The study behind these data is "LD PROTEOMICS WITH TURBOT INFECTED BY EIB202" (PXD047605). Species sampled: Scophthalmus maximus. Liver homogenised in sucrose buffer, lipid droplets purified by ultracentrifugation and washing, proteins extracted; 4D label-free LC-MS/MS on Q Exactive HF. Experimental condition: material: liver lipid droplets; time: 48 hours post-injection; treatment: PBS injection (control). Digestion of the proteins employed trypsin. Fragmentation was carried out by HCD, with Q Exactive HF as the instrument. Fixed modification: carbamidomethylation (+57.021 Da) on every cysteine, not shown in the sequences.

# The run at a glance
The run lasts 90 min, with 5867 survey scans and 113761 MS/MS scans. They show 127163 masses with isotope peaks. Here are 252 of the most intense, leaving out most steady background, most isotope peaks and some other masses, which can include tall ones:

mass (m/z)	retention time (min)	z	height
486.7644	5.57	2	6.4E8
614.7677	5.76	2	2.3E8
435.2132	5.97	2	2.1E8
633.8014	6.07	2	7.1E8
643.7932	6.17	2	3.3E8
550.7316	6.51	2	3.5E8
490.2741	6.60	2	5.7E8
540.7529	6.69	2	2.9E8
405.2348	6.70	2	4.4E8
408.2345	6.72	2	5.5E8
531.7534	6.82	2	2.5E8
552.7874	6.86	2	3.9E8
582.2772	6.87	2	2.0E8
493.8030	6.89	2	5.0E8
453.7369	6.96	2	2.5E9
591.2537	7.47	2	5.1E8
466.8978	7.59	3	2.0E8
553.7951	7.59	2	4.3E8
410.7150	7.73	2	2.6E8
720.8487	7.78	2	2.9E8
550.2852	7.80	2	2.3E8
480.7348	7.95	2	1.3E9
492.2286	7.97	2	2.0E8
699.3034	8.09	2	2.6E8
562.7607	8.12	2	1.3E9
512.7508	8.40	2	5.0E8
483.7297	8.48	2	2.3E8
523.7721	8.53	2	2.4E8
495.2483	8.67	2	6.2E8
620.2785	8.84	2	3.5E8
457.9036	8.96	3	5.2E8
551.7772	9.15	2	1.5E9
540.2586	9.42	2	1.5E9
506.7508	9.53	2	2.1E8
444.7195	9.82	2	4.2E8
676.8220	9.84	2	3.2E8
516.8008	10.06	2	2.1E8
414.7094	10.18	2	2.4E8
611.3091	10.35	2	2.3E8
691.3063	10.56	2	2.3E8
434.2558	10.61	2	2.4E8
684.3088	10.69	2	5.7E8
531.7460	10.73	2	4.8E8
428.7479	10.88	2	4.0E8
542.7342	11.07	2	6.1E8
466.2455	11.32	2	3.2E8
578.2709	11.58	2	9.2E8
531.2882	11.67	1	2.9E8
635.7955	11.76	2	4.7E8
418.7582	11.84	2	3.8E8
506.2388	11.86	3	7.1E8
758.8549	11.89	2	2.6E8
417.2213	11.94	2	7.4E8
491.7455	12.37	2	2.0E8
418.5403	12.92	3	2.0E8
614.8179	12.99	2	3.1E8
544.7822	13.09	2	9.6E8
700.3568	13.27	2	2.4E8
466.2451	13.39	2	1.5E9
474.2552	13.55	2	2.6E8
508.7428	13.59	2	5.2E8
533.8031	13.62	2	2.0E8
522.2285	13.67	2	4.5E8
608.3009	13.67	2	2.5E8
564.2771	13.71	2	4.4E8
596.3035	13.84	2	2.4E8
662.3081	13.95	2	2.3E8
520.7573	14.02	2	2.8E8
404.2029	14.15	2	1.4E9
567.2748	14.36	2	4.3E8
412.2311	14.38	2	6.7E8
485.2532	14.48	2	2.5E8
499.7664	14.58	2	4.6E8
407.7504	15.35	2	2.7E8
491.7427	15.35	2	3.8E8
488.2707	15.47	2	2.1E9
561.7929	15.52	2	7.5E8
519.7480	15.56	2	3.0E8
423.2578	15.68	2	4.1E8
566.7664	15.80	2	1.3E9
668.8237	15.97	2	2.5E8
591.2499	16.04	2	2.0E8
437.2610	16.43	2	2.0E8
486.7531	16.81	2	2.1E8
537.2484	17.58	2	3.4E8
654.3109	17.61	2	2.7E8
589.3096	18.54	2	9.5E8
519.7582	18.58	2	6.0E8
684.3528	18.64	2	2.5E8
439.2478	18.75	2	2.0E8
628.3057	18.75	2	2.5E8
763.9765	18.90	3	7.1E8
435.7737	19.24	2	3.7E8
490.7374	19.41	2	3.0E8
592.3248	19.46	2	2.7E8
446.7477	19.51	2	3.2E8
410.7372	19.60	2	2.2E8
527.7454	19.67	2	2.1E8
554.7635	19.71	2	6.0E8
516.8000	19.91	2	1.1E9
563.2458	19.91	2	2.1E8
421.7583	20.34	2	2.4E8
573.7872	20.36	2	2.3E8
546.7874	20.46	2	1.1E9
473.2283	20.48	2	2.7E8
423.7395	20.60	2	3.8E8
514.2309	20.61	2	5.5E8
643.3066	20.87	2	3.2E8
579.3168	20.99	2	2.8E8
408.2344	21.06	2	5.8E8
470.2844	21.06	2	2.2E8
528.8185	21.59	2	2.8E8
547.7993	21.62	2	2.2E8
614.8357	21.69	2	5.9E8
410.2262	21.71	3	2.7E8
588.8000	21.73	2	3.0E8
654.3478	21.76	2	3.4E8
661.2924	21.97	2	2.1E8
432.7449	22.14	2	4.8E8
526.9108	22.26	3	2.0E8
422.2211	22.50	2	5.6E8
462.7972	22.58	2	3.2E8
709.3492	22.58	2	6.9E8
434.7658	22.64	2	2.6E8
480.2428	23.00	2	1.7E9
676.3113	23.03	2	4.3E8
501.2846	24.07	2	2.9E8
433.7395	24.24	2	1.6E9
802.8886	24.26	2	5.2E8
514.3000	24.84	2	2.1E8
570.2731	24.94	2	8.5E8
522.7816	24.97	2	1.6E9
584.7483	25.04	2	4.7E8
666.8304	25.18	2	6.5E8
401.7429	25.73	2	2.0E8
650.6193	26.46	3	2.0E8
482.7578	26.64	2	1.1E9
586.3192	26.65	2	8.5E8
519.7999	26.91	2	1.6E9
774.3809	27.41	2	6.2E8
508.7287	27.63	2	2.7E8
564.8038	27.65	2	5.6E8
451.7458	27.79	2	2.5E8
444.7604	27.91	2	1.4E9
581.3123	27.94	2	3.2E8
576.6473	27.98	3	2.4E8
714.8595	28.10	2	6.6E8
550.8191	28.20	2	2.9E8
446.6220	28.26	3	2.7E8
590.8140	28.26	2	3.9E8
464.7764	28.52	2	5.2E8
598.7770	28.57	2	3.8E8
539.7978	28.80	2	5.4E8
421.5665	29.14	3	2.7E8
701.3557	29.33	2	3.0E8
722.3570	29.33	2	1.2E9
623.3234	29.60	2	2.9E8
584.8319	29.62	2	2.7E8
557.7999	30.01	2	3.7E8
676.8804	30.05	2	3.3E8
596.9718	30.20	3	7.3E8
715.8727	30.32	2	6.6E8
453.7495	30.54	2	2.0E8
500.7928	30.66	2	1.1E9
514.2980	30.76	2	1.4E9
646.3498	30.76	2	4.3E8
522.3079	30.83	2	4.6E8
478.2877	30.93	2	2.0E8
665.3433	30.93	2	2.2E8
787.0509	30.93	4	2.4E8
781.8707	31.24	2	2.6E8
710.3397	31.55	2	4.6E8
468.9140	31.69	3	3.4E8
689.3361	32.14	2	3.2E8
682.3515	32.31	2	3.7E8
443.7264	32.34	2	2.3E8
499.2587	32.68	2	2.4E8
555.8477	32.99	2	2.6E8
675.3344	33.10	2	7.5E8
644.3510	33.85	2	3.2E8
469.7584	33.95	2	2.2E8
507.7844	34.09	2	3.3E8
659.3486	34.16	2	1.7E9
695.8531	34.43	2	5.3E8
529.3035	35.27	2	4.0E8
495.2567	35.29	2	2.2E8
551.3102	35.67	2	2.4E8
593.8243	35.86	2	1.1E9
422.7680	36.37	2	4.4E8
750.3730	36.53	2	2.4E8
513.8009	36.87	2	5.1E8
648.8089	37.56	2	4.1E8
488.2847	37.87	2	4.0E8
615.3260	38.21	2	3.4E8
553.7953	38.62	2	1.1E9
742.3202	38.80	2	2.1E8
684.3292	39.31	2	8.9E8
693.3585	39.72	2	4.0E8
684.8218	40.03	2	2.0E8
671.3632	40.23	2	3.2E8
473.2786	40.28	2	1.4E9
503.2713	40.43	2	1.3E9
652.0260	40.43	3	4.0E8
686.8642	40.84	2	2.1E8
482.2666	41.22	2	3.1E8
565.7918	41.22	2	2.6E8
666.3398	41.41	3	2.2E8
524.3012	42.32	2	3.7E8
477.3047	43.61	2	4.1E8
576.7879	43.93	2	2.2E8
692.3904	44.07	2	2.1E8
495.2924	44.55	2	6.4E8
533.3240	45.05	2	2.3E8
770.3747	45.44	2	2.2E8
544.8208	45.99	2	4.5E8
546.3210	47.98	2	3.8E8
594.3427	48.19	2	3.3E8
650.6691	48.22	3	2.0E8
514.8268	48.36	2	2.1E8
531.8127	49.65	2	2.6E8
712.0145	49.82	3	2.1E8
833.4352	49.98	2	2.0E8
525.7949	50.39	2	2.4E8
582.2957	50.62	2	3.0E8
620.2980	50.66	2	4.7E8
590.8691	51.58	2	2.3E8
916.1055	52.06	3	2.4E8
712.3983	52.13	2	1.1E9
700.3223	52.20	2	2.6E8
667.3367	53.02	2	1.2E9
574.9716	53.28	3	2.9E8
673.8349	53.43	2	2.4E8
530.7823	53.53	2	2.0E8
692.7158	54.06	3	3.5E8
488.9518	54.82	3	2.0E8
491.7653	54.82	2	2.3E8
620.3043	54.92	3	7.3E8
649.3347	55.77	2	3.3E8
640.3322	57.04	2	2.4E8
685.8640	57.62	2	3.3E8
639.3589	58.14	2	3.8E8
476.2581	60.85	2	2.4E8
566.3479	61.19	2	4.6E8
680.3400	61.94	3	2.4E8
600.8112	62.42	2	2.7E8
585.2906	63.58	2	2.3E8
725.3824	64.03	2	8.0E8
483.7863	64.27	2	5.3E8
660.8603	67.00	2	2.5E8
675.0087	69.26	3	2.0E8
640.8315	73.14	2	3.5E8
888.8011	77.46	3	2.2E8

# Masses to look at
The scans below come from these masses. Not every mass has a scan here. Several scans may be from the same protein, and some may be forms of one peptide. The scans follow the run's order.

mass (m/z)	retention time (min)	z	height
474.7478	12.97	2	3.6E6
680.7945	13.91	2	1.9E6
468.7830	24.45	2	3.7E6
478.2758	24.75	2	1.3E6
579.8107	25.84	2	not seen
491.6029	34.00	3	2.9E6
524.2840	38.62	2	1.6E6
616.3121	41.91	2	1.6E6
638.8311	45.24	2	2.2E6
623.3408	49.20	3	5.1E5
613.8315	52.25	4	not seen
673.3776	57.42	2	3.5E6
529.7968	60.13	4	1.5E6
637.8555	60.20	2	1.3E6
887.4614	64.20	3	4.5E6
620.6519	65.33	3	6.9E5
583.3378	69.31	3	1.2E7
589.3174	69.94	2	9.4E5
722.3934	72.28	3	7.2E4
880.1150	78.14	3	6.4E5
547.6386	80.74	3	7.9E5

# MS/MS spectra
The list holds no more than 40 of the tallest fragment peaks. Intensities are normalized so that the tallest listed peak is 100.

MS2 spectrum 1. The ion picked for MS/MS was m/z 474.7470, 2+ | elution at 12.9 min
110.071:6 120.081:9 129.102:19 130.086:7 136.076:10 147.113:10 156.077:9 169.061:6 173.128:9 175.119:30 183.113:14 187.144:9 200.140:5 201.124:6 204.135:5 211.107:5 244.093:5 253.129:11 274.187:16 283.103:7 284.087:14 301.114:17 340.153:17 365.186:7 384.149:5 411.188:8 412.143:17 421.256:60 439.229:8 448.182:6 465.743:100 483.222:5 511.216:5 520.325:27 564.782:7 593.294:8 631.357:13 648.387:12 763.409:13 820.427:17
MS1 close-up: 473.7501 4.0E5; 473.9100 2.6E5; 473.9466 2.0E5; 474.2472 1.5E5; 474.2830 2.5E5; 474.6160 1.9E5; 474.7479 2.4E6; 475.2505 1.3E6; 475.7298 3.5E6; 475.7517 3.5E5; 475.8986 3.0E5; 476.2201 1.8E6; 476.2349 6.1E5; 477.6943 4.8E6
Peptide call: QGDQVFVR - 99%
Protein: C1q domain-containing protein (F2P81_013391, A0A6A4SL99)
Peak annotations: y1 175.119, y2 274.187, y3 421.256, y4 520.325, y5 648.387, y6 763.409, y7 820.427, b3 301.114, y5-NH3 631.357, b2-NH3 169.061, b3-H2O 283.103, b3-NH3 284.087, b4-NH3 412.143, b5-NH3 511.216, precursor-H2O^2+ 465.743, internal DQ 244.093, immonium F 120.081

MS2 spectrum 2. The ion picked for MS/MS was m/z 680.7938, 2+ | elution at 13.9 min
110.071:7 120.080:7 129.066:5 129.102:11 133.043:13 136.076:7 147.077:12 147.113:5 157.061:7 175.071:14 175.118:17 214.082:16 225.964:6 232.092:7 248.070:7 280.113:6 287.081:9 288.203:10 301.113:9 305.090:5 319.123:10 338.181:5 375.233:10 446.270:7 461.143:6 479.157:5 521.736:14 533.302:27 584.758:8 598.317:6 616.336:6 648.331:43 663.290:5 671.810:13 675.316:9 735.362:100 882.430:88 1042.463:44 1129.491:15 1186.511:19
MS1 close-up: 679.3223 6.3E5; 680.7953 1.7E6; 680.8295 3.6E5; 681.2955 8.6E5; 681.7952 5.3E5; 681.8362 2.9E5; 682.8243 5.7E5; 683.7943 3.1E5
Peptide call: SSGSCFSDSASLR - 99%
Protein: Lysosome-associated membrane glycoprotein 1 (SMAX5B_018224, A0A2U9C9R0)
Peak annotations: y1 175.118, y2 288.203, y3 375.233, y4 446.270, y5 533.302, y6 648.331, y7 735.362, y8 882.430, y9 1042.463, y9^2+ 521.736, y10 1129.491, y11 1186.511, b2 175.071, b3 232.092, b4 319.123, b5 479.157, y11-H2O^2+ 584.758, b2-H2O 157.061, b3-H2O 214.082, b4-H2O 301.113, b5-H2O 461.143, a2 147.077, internal SC 248.070, internal GSC-H2O 287.081, internal GSC 305.090, immonium F 120.080, immonium C(cam) 133.043

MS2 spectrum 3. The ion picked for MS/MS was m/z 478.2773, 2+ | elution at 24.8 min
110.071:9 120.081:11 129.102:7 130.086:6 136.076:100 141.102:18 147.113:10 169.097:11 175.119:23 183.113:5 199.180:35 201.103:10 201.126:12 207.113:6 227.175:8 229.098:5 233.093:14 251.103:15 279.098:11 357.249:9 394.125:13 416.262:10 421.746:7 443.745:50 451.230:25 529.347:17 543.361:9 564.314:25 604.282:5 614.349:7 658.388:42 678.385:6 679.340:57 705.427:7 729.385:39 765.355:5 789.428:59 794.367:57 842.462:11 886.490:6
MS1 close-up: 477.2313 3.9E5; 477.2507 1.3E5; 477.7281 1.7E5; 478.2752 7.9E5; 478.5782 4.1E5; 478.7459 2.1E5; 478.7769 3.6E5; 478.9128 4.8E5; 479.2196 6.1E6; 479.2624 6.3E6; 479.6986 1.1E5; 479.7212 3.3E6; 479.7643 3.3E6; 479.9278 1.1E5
Peptide call: LLDGEAPLK - 99%
Protein: Keratin 18a, tandem duplicate 2 (LOC118316378, A0A2U9BZW0) (or a close relative)
Peak annotations: y1 147.113, y3 357.249, y6 614.349, y7 729.385, y8 842.462, b2 227.175, y1-H2O 129.102, y1-NH3 130.086, a2 199.180
Further peaks fit a co-eluting peptide: YDDIFER (2+), giving y1 175.119, b2 279.098, b3 394.125, y3 451.230, y4 564.314, y5 679.340, y6 794.367

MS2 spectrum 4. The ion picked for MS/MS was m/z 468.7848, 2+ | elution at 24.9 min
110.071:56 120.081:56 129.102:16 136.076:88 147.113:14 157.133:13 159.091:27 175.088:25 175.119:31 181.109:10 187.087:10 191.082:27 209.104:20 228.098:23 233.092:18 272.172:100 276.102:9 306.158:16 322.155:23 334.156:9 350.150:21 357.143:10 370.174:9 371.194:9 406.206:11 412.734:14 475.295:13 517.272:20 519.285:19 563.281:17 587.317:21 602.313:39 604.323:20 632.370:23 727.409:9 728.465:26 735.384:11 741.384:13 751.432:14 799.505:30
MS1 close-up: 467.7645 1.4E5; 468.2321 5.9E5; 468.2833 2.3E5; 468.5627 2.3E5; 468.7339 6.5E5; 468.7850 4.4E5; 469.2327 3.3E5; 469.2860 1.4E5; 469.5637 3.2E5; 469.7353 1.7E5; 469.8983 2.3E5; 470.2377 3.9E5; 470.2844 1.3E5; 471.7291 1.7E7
Peptide call: HADVLLLR - 90%
Protein: U3 small nucleolar RNA-associated protein 15 homolog (SMAX5B_010379, A0A2U9BW83)
Peak annotations: y1 175.119, y6 728.465, y7 799.505, b2 209.104, a2 181.109, immonium H 110.071

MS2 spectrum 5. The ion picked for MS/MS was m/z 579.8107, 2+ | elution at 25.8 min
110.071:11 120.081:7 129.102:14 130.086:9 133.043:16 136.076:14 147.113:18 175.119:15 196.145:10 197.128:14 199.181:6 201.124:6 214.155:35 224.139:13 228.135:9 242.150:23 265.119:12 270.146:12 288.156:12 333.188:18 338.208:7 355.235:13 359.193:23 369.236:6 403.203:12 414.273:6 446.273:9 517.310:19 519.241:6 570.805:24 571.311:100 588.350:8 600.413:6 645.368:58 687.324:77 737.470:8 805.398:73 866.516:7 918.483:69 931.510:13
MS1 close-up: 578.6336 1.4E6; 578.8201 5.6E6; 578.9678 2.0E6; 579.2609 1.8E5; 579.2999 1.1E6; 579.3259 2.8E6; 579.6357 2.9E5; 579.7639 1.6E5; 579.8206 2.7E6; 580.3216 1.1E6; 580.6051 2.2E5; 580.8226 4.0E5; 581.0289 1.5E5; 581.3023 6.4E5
Peptide call: EYEHLLNIK - 90%
Protein: Keratin 18a, tandem duplicate 2 (LOC118316378, A0A2U9BZW0) (or a close relative)
Peak annotations: y1 147.113, y5 600.413, y6 737.470, y6^2+ 369.236, y7 866.516, y1-H2O 129.102, y1-NH3 130.086, a2 265.119, precursor-H2O^2+ 570.805, immonium H 110.071, immonium Y 136.076

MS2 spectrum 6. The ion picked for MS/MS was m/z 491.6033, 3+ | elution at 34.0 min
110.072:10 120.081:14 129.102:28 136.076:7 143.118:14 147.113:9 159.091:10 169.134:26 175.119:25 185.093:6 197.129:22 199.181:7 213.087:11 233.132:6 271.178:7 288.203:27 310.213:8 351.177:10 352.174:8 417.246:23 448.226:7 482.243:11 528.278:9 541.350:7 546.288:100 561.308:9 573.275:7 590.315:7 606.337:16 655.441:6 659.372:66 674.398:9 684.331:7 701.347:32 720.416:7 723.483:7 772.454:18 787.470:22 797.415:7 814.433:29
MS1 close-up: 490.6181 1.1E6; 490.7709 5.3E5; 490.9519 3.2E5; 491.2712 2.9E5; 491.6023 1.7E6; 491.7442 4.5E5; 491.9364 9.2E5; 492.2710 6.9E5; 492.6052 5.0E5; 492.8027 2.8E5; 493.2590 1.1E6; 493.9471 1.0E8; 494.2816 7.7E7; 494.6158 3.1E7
Peptide call: LKDSEQLIEELR - 98%
Protein: C1q domain-containing protein (F2P81_013391, A0A6A4SL99)
Peak annotations: y1 175.119, y2 288.203, y3 417.246, y4 546.288, y5 659.372, y6 772.454, b6 701.347, b6^2+ 351.177, b7 814.433, y2-NH3 271.178, y4-H2O 528.278

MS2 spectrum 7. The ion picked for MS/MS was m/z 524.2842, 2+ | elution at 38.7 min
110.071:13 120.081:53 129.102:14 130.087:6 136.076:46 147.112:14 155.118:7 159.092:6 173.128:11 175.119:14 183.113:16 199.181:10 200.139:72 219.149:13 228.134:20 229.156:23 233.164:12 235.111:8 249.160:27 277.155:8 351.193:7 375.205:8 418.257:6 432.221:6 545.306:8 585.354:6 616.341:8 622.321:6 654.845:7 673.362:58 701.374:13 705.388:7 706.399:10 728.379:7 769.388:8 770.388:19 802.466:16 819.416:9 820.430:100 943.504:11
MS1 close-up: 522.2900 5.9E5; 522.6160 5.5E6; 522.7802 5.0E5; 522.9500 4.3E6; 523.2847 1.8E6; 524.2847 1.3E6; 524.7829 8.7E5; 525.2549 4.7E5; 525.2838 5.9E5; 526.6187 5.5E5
Peptide call: NLFGALQER - 98%
Protein: U3 small nucleolar RNA-associated protein 15 homolog (SMAX5B_010379, A0A2U9BW83)
Peak annotations: y1 175.119, y4 545.306, y6 673.362, y7 820.430, b2 228.134, b3 375.205, b4 432.221, b6 616.341, a2 200.139, immonium F 120.081

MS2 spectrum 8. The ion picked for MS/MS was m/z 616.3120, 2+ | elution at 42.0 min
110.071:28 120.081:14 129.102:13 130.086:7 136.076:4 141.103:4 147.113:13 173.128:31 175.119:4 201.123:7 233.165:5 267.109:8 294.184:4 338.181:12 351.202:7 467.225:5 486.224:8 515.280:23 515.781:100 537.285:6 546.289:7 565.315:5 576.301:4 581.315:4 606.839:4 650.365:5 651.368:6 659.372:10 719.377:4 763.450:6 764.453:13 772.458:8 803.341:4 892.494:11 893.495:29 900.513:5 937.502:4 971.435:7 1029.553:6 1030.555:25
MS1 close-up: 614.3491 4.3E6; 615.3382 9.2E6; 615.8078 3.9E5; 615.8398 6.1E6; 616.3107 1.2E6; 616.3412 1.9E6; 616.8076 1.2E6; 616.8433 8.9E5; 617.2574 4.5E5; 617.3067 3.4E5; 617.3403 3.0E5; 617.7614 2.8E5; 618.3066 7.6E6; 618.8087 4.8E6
Relative to scan 6, this peptide measures about 241.18 Da lighter. Recurring here: that scan's y1, y4, y5 and y6.
Peptide call: DSEQLIEELR - 90%
Protein: C1q domain-containing protein (F2P81_013391, A0A6A4SL99)
Peak annotations: y1 175.119, y4 546.289, y5 659.372, y6 772.458, y7 900.513, y8 1029.553, y8^2+ 515.280
Further peaks fit a co-eluting peptide: TVHEILWGFK (2+), giving y1 147.113, b2 201.123, b3 338.181, y3 351.202, b4 467.225, y4 537.285, y5 650.365, y6 763.450, y7 892.494

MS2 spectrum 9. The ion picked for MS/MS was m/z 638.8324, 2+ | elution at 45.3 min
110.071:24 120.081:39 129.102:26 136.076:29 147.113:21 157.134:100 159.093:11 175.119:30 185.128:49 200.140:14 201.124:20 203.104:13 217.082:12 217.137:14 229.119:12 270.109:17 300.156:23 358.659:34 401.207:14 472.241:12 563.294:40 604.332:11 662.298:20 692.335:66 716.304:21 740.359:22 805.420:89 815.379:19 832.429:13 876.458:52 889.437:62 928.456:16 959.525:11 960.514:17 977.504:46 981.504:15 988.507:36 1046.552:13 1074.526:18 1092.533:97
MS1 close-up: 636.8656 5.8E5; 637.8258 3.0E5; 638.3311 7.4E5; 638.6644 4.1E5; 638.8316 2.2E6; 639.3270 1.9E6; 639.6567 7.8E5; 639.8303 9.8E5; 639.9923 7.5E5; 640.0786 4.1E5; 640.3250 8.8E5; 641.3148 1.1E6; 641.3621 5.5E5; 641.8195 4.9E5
Peptide call: ALDTALETWTR - 99%
Protein: U3 small nucleolar RNA-associated protein 15 homolog (SMAX5B_010379, A0A2U9BW83)
Peak annotations: y1 175.119, y4 563.294, y5 692.335, y6 805.420, y7 876.458, y8 977.504, y9 1092.533, b2 185.128, b3 300.156, b4 401.207, b5 472.241, y9-H2O 1074.526, a2 157.134, internal LD-CO 201.124, internal DT 217.082, internal LD 229.119, immonium W 159.093

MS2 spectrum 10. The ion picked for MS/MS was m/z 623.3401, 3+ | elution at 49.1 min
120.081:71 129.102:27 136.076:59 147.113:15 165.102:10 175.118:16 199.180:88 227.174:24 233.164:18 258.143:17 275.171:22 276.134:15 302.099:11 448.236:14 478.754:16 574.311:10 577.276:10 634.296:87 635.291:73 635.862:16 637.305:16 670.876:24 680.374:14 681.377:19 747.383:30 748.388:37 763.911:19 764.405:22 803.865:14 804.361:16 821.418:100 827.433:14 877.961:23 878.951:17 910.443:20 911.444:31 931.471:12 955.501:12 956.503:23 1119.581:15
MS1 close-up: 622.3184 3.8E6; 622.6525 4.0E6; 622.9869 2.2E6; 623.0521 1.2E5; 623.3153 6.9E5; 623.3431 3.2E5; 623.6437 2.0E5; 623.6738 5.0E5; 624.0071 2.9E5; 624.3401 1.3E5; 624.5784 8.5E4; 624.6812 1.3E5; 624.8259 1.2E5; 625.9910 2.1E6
Peptide call: LLDGEAPLKLEDAIDQK - 99%
Protein: Keratin 18a, tandem duplicate 2 (LOC118316378, A0A2U9BZW0) (or a close relative)
Peak annotations: y1 147.113, y2 275.171, y5 574.311, y8 931.471, y12^2+ 670.876, y14^2+ 763.911, y15^2+ 821.418, y16^2+ 877.961, b2 227.174, y1-H2O 129.102, y2-NH3 258.143, a2 199.180, internal DGE 302.099
Further peaks fit a co-eluting peptide: KHDVTVFQYIGELCR (3+), giving y1 175.118, y3 448.236, y4 577.276, y5 634.296, b6 680.374, y6 747.383, y7 910.443, b8 955.501

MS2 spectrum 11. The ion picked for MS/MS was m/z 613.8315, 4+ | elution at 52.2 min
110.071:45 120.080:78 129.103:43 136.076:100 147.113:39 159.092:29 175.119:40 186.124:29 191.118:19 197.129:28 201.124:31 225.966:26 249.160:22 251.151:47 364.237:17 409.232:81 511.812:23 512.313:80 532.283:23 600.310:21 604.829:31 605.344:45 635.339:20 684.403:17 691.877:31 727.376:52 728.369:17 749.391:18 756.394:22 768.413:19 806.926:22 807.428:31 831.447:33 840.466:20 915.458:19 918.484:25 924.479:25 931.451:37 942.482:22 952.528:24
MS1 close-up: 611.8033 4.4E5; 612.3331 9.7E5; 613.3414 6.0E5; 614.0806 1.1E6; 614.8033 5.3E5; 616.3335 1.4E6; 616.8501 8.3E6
Peptide call: LHLYAELTELTLHSPEPVPHR - 99%
Protein: U3 small nucleolar RNA-associated protein 15 homolog (SMAX5B_010379, A0A2U9BW83)
Peak annotations: y1 175.119, y3 409.232, y5 605.344, y7 831.447, y8 918.484, y11^2+ 635.339, y12^2+ 691.877, y13^2+ 756.394, y14^2+ 806.926, b2 251.151, b3 364.237, b6 727.376, b7 840.466, b16^2+ 924.479, b16-H2O^2+ 915.458, internal PV 197.129, immonium H 110.071, immonium Y 136.076, y14^2+ 13C 807.428

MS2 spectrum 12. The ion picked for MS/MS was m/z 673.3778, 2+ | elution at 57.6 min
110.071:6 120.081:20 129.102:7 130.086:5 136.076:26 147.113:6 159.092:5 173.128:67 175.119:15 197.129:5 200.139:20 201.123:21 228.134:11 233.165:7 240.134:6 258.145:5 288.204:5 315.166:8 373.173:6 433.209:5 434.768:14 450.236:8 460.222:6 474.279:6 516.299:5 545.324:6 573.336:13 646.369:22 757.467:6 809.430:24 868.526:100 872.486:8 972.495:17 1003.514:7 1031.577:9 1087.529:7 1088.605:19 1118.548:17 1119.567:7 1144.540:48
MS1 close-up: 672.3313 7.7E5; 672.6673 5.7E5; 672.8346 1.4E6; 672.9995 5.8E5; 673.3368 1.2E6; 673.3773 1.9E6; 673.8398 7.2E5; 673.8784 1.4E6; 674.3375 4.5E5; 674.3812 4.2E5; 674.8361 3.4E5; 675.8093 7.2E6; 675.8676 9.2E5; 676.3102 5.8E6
Peptide call: ASVGYPVVGDILR - 99%
Protein: C1q domain-containing protein (F2P81_013391, A0A6A4SL99)
Peak annotations: y1 175.119, y2 288.204, y5 573.336, y8 868.526, y8^2+ 434.768, y9 1031.577, y9^2+ 516.299, y10 1088.605, b3 258.145, b4 315.166, b3-H2O 240.134, b5-H2O 460.222, immonium Y 136.076

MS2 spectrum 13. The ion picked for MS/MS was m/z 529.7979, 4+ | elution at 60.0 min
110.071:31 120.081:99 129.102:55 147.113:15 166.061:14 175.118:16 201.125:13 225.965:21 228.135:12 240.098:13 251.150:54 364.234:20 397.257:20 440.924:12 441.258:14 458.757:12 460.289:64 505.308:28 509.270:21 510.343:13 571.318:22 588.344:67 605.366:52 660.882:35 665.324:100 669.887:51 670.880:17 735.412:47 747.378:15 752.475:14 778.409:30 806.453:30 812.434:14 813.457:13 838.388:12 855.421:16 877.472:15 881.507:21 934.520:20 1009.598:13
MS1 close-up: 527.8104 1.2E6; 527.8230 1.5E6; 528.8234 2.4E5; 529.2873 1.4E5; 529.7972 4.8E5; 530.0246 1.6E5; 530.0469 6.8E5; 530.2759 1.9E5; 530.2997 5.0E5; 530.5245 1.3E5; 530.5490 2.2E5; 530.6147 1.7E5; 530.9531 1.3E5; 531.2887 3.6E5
Peptide call: LHLEGDIESLKEELIHLK - 99%
Protein: Keratin 18a, tandem duplicate 2 (LOC118316378, A0A2U9BZW0) (or a close relative)
Peak annotations: y1 147.113, y3 397.257, y4 510.343, y6 752.475, y7 881.507, y7^2+ 441.258, y8 1009.598, y8^2+ 505.308, y10^2+ 605.366, y11^2+ 669.887, b2 251.150, b3 364.234, b6 665.324, b7 778.409, b13^2+ 747.378, y1-H2O 129.102, y11-H2O^2+ 660.882, internal SL 201.125, immonium H 110.071
Further peaks fit a co-eluting peptide: EAINVEQAFQTIAR (3+), giving y1 175.118, y4 460.289, y5 588.344, y6 735.412, y7 806.453, b8 855.421

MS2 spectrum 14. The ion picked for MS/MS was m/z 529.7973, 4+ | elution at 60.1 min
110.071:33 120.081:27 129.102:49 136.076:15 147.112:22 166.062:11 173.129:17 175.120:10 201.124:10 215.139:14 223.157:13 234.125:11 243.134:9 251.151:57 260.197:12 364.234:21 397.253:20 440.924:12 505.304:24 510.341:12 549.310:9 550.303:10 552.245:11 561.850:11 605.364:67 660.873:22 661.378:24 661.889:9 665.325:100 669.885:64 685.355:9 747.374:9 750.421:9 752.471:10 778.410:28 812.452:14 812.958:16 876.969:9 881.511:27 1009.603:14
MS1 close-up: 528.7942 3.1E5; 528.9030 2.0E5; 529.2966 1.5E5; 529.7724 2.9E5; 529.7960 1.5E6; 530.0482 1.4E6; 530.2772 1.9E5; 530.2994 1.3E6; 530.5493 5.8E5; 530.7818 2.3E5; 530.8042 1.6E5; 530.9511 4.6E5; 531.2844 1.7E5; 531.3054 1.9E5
The same precursor as scan 13 and at about the same time. Shared peaks include scan 13's y3, y4, y6, y7, y8, y8^2+, y10^2+ and y11^2+.
Peptide call: LHLEGDIESLKEELIHLK - 99%
Protein: Keratin 18a, tandem duplicate 2 (LOC118316378, A0A2U9BZW0) (or a close relative)
Peak annotations: y1 147.112, y2 260.197, y3 397.253, y4 510.341, y6 752.471, y7 881.511, y8 1009.603, y8^2+ 505.304, y9^2+ 561.850, y10^2+ 605.364, y11^2+ 669.885, y14^2+ 812.452, y15^2+ 876.969, b2 251.151, b3 364.234, b5 550.303, b6 665.325, b7 778.410, b13^2+ 747.374, y1-H2O 129.102, y11-H2O^2+ 660.873, y11-NH3^2+ 661.378, a2 223.157, internal SL-CO 173.129, internal SL 201.124, internal LE-CO 215.139, internal LE 243.134, immonium H 110.071, y14^2+ 13C 812.958

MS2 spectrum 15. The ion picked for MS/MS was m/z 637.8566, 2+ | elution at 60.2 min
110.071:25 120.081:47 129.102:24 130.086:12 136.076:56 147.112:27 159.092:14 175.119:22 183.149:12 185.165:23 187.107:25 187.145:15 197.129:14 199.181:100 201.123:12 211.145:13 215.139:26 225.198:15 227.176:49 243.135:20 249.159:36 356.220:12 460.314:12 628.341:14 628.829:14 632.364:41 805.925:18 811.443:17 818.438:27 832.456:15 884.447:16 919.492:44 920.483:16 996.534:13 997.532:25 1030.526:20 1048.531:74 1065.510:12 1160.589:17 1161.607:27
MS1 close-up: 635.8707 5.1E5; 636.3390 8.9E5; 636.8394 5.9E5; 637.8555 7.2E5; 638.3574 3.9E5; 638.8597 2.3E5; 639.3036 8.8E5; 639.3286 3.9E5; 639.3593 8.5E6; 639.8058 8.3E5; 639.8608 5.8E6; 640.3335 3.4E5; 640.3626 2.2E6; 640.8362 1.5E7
Peptide call: ILETWGDLLSK - 99%
Protein: Rab GTPase-activating protein 1-like (F2P81_015931, A0A6A4S838)
Peak annotations: y1 147.112, y4 460.314, y6 632.364, y7 818.438, y8 919.492, y9 1048.531, y10 1161.607, b2 227.176, b3 356.220, y1-H2O 129.102, y1-NH3 130.086, y9-H2O 1030.526, a2 199.181, internal LS 201.123, internal LE-CO 215.139, internal LE 243.135, immonium W 159.092

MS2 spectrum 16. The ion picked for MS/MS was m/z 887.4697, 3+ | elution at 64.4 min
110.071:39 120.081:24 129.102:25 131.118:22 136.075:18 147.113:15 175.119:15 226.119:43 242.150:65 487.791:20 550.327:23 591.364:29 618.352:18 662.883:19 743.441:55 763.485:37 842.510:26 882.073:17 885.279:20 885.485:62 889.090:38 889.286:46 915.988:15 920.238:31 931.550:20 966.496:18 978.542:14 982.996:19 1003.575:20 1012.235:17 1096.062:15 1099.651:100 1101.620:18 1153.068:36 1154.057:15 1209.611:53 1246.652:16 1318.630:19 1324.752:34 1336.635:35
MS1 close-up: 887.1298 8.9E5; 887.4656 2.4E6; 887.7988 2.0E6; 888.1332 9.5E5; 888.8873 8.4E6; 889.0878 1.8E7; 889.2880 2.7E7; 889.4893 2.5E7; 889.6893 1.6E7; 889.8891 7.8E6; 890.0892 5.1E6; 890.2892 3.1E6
Peptide call: HLLVQPDTDSETPQPASSLLTAALR - 60% or anything else - 40%
Protein: U3 small nucleolar RNA-associated protein 15 homolog (SMAX5B_010379, A0A2U9BW83), if the peptide is right
Peak annotations: y1 175.119, y9 931.550, y11 1099.651, y11^2+ 550.327, y13 1324.752, y13^2+ 662.883, b5 591.364, b12 1336.635, b12-H2O 1318.630, immonium H 110.071

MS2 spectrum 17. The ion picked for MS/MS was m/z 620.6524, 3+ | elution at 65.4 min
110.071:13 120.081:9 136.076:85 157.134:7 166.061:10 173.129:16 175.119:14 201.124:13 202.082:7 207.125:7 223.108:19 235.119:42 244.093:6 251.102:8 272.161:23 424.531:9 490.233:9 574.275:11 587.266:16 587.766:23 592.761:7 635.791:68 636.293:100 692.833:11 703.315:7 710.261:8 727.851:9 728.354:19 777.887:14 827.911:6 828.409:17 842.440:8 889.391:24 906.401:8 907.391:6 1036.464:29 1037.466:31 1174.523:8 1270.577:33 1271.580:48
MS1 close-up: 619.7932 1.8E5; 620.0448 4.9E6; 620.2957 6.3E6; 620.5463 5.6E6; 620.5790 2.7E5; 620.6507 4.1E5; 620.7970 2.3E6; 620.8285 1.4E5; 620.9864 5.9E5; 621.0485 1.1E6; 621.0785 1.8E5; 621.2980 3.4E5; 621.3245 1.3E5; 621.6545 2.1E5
Peptide call: YHLSEVLLSAAWPDMK - 45% or GPGGPGGPRERIGGGGGGGGPR picked at isotope +1 - 20% or anything else - 35%
Different peptides fit this precursor.
Protein: Lysosome-associated membrane glycoprotein 1 (SMAX5B_018224, A0A2U9C9R0), if the peptide is right
Peak annotations, taking the likeliest candidate: y4 490.233, b7 842.440, immonium H 110.071, immonium Y 136.076
Further peaks fit a co-eluting peptide: YSNEDTLTVAIPHFWEHFDR (4+), giving y1 175.119, b2 251.102, y4 574.275, y5 703.315, b6 710.261, y6 889.391, y7 1036.464, y9 1270.577

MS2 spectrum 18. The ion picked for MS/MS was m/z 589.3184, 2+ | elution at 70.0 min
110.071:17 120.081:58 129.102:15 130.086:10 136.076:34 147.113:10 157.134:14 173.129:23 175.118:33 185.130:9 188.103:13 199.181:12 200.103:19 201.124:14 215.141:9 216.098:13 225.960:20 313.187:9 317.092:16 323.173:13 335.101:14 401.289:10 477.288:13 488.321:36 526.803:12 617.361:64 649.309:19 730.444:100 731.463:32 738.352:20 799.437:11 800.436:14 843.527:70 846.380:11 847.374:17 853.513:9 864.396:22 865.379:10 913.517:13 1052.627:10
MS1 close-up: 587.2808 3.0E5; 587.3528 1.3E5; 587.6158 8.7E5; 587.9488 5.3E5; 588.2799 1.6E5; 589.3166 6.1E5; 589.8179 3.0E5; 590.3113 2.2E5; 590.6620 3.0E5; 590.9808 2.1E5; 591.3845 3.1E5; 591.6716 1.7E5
Peptide call: ISSCDITILR - 45% or anything else - 55%
Protein: Uncharacterized protein (F2P81_021360, A0A6A4RWY6), if the peptide is right
Peak annotations: y1 175.118, y3 401.289, y6 730.444, b2 201.124, a2 173.129, internal SSC-H2O 317.092, internal SSC 335.101

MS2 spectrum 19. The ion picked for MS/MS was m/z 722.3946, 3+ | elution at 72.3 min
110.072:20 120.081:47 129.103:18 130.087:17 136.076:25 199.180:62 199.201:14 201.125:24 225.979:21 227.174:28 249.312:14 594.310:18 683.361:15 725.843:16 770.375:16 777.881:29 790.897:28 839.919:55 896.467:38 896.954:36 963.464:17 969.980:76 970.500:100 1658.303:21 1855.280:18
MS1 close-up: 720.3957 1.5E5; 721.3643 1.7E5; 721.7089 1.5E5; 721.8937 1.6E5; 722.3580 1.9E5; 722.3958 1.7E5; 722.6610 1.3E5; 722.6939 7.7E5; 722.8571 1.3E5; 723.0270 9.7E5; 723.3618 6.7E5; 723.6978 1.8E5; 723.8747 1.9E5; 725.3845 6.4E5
Peptide call: none found

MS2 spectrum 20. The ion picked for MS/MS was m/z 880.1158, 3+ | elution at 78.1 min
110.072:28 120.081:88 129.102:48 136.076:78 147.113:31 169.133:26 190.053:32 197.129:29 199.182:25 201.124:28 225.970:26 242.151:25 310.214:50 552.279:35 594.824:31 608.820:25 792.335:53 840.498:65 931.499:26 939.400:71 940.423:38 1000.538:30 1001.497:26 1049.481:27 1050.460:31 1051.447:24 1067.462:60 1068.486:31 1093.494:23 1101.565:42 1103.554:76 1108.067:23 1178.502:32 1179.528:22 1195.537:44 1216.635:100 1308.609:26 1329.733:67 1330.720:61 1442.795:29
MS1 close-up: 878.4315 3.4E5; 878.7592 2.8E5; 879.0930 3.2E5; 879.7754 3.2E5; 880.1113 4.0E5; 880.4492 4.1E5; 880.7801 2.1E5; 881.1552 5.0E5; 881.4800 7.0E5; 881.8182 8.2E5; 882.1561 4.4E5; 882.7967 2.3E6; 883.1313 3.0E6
Peptide call: YYLIHQIGDILLQQFSDENAEK picked at isotope +1 - 90%
Protein: U3 small nucleolar RNA-associated protein 15 homolog (SMAX5B_010379, A0A2U9BW83)
Peak annotations: y1 147.113, y7 792.335, y8 939.400, y9 1067.462, y10 1195.537, y11 1308.609, b7 931.499, b9 1103.554, b9^2+ 552.279, b10 1216.635, b10^2+ 608.820, b11 1329.733, b12 1442.795, y1-H2O 129.102, y10-NH3 1178.502, internal QI 242.151, immonium H 110.072, immonium F 120.081, immonium Y 136.076

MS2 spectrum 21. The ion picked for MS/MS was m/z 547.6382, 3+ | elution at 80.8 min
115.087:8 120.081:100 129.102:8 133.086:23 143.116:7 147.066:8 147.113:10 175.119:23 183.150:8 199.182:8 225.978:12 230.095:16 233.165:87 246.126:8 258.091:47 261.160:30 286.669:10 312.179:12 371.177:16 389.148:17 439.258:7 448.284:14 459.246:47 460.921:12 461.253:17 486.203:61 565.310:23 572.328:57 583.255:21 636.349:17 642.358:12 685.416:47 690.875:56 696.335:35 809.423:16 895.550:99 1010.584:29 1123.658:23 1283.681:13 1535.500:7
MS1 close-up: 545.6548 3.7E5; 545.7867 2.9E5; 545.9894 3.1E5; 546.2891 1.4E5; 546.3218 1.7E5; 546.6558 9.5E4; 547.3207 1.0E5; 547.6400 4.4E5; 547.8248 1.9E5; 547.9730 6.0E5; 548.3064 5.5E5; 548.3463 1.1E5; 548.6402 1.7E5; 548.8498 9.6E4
Peptide call: IFPCLDPLLLFHR - 99%
Protein: U3 small nucleolar RNA-associated protein 15 homolog (SMAX5B_010379, A0A2U9BW83)
Peak annotations: y1 175.119, y2 312.179, y3 459.246, y4 572.328, y4^2+ 286.669, y5 685.416, y7 895.550, y7^2+ 448.284, y8 1010.584, y9 1123.658, y10 1283.681, y10^2+ 642.358, y11^2+ 690.875, y11^3+ 460.921, b2 261.160, a2 233.165, internal PC-CO 230.095, internal PC 258.091, internal PCL 371.177, internal CLD 389.148, internal LDPL 439.258, internal PCLD 486.203, internal PCLDP 583.255, internal PCLDPL 696.335, immonium F 120.081, y11^3+ 13C 461.253

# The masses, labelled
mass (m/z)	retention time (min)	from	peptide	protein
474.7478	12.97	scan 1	QGDQVFVR	C1q domain-containing protein (A0A6A4SL99)
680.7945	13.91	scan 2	SSGSCFSDSASLR	Lysosome-associated membrane glycoprotein 1 (A0A2U9C9R0)
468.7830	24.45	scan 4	HADVLLLR	U3 small nucleolar RNA-associated protein 15 homolog (A0A2U9BW83)
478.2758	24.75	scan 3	LLDGEAPLK	Keratin 18a, tandem duplicate 2 (A0A2U9BZW0) (or a close relative)
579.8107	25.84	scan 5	EYEHLLNIK	Keratin 18a, tandem duplicate 2 (A0A2U9BZW0) (or a close relative)
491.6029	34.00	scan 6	LKDSEQLIEELR	C1q domain-containing protein (A0A6A4SL99)
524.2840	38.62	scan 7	NLFGALQER	U3 small nucleolar RNA-associated protein 15 homolog (A0A2U9BW83)
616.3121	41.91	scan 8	DSEQLIEELR	C1q domain-containing protein (A0A6A4SL99)
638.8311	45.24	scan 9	ALDTALETWTR	U3 small nucleolar RNA-associated protein 15 homolog (A0A2U9BW83)
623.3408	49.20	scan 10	LLDGEAPLKLEDAIDQK	Keratin 18a, tandem duplicate 2 (A0A2U9BZW0) (or a close relative)
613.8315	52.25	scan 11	LHLYAELTELTLHSPEPVPHR	U3 small nucleolar RNA-associated protein 15 homolog (A0A2U9BW83)
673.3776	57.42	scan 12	ASVGYPVVGDILR	C1q domain-containing protein (A0A6A4SL99)
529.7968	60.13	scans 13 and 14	LHLEGDIESLKEELIHLK	Keratin 18a, tandem duplicate 2 (A0A2U9BZW0) (or a close relative)
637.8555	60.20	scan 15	ILETWGDLLSK	Rab GTPase-activating protein 1-like (A0A6A4S838)
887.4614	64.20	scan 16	HLLVQPDTDSETPQPASSLLTAALR (uncertain)	U3 small nucleolar RNA-associated protein 15 homolog (A0A2U9BW83), if the peptide is right
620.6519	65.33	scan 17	YHLSEVLLSAAWPDMK (only a guess)	Lysosome-associated membrane glycoprotein 1 (A0A2U9C9R0), if the peptide is right
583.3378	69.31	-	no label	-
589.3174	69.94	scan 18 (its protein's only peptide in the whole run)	ISSCDITILR (only a guess)	Uncharacterized protein (A0A6A4RWY6), if the peptide is right (rests on one peptide)
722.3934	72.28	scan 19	no label	-
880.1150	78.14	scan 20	YYLIHQIGDILLQQFSDENAEK picked at isotope +1	U3 small nucleolar RNA-associated protein 15 homolog (A0A2U9BW83)
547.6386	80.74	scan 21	IFPCLDPLLLFHR	U3 small nucleolar RNA-associated protein 15 homolog (A0A2U9BW83)

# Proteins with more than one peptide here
- Scans 1, 6, 8 and 12: 4 peptides of C1q domain-containing protein (F2P81_013391, A0A6A4SL99). These scans cover residues 29-41, 57-68 and 175-182 of its 212 residues.
- Scans 3, 5, 10, 13 and 14: 4 peptides of Keratin 18a, tandem duplicate 2 (LOC118316378, A0A2U9BZW0). These scans cover residues 196-213, 361-369 and 382-398 of its 430 residues.
- Scans 4, 7, 9, 11, 20 and 21: 6 peptides of U3 small nucleolar RNA-associated protein 15 homolog (SMAX5B_010379, A0A2U9BW83). These scans cover residues 378-388, 988-995, 1640-1661, 1673-1694 and 1988-2008 of its 2502 residues. Scan 16 may belong here too.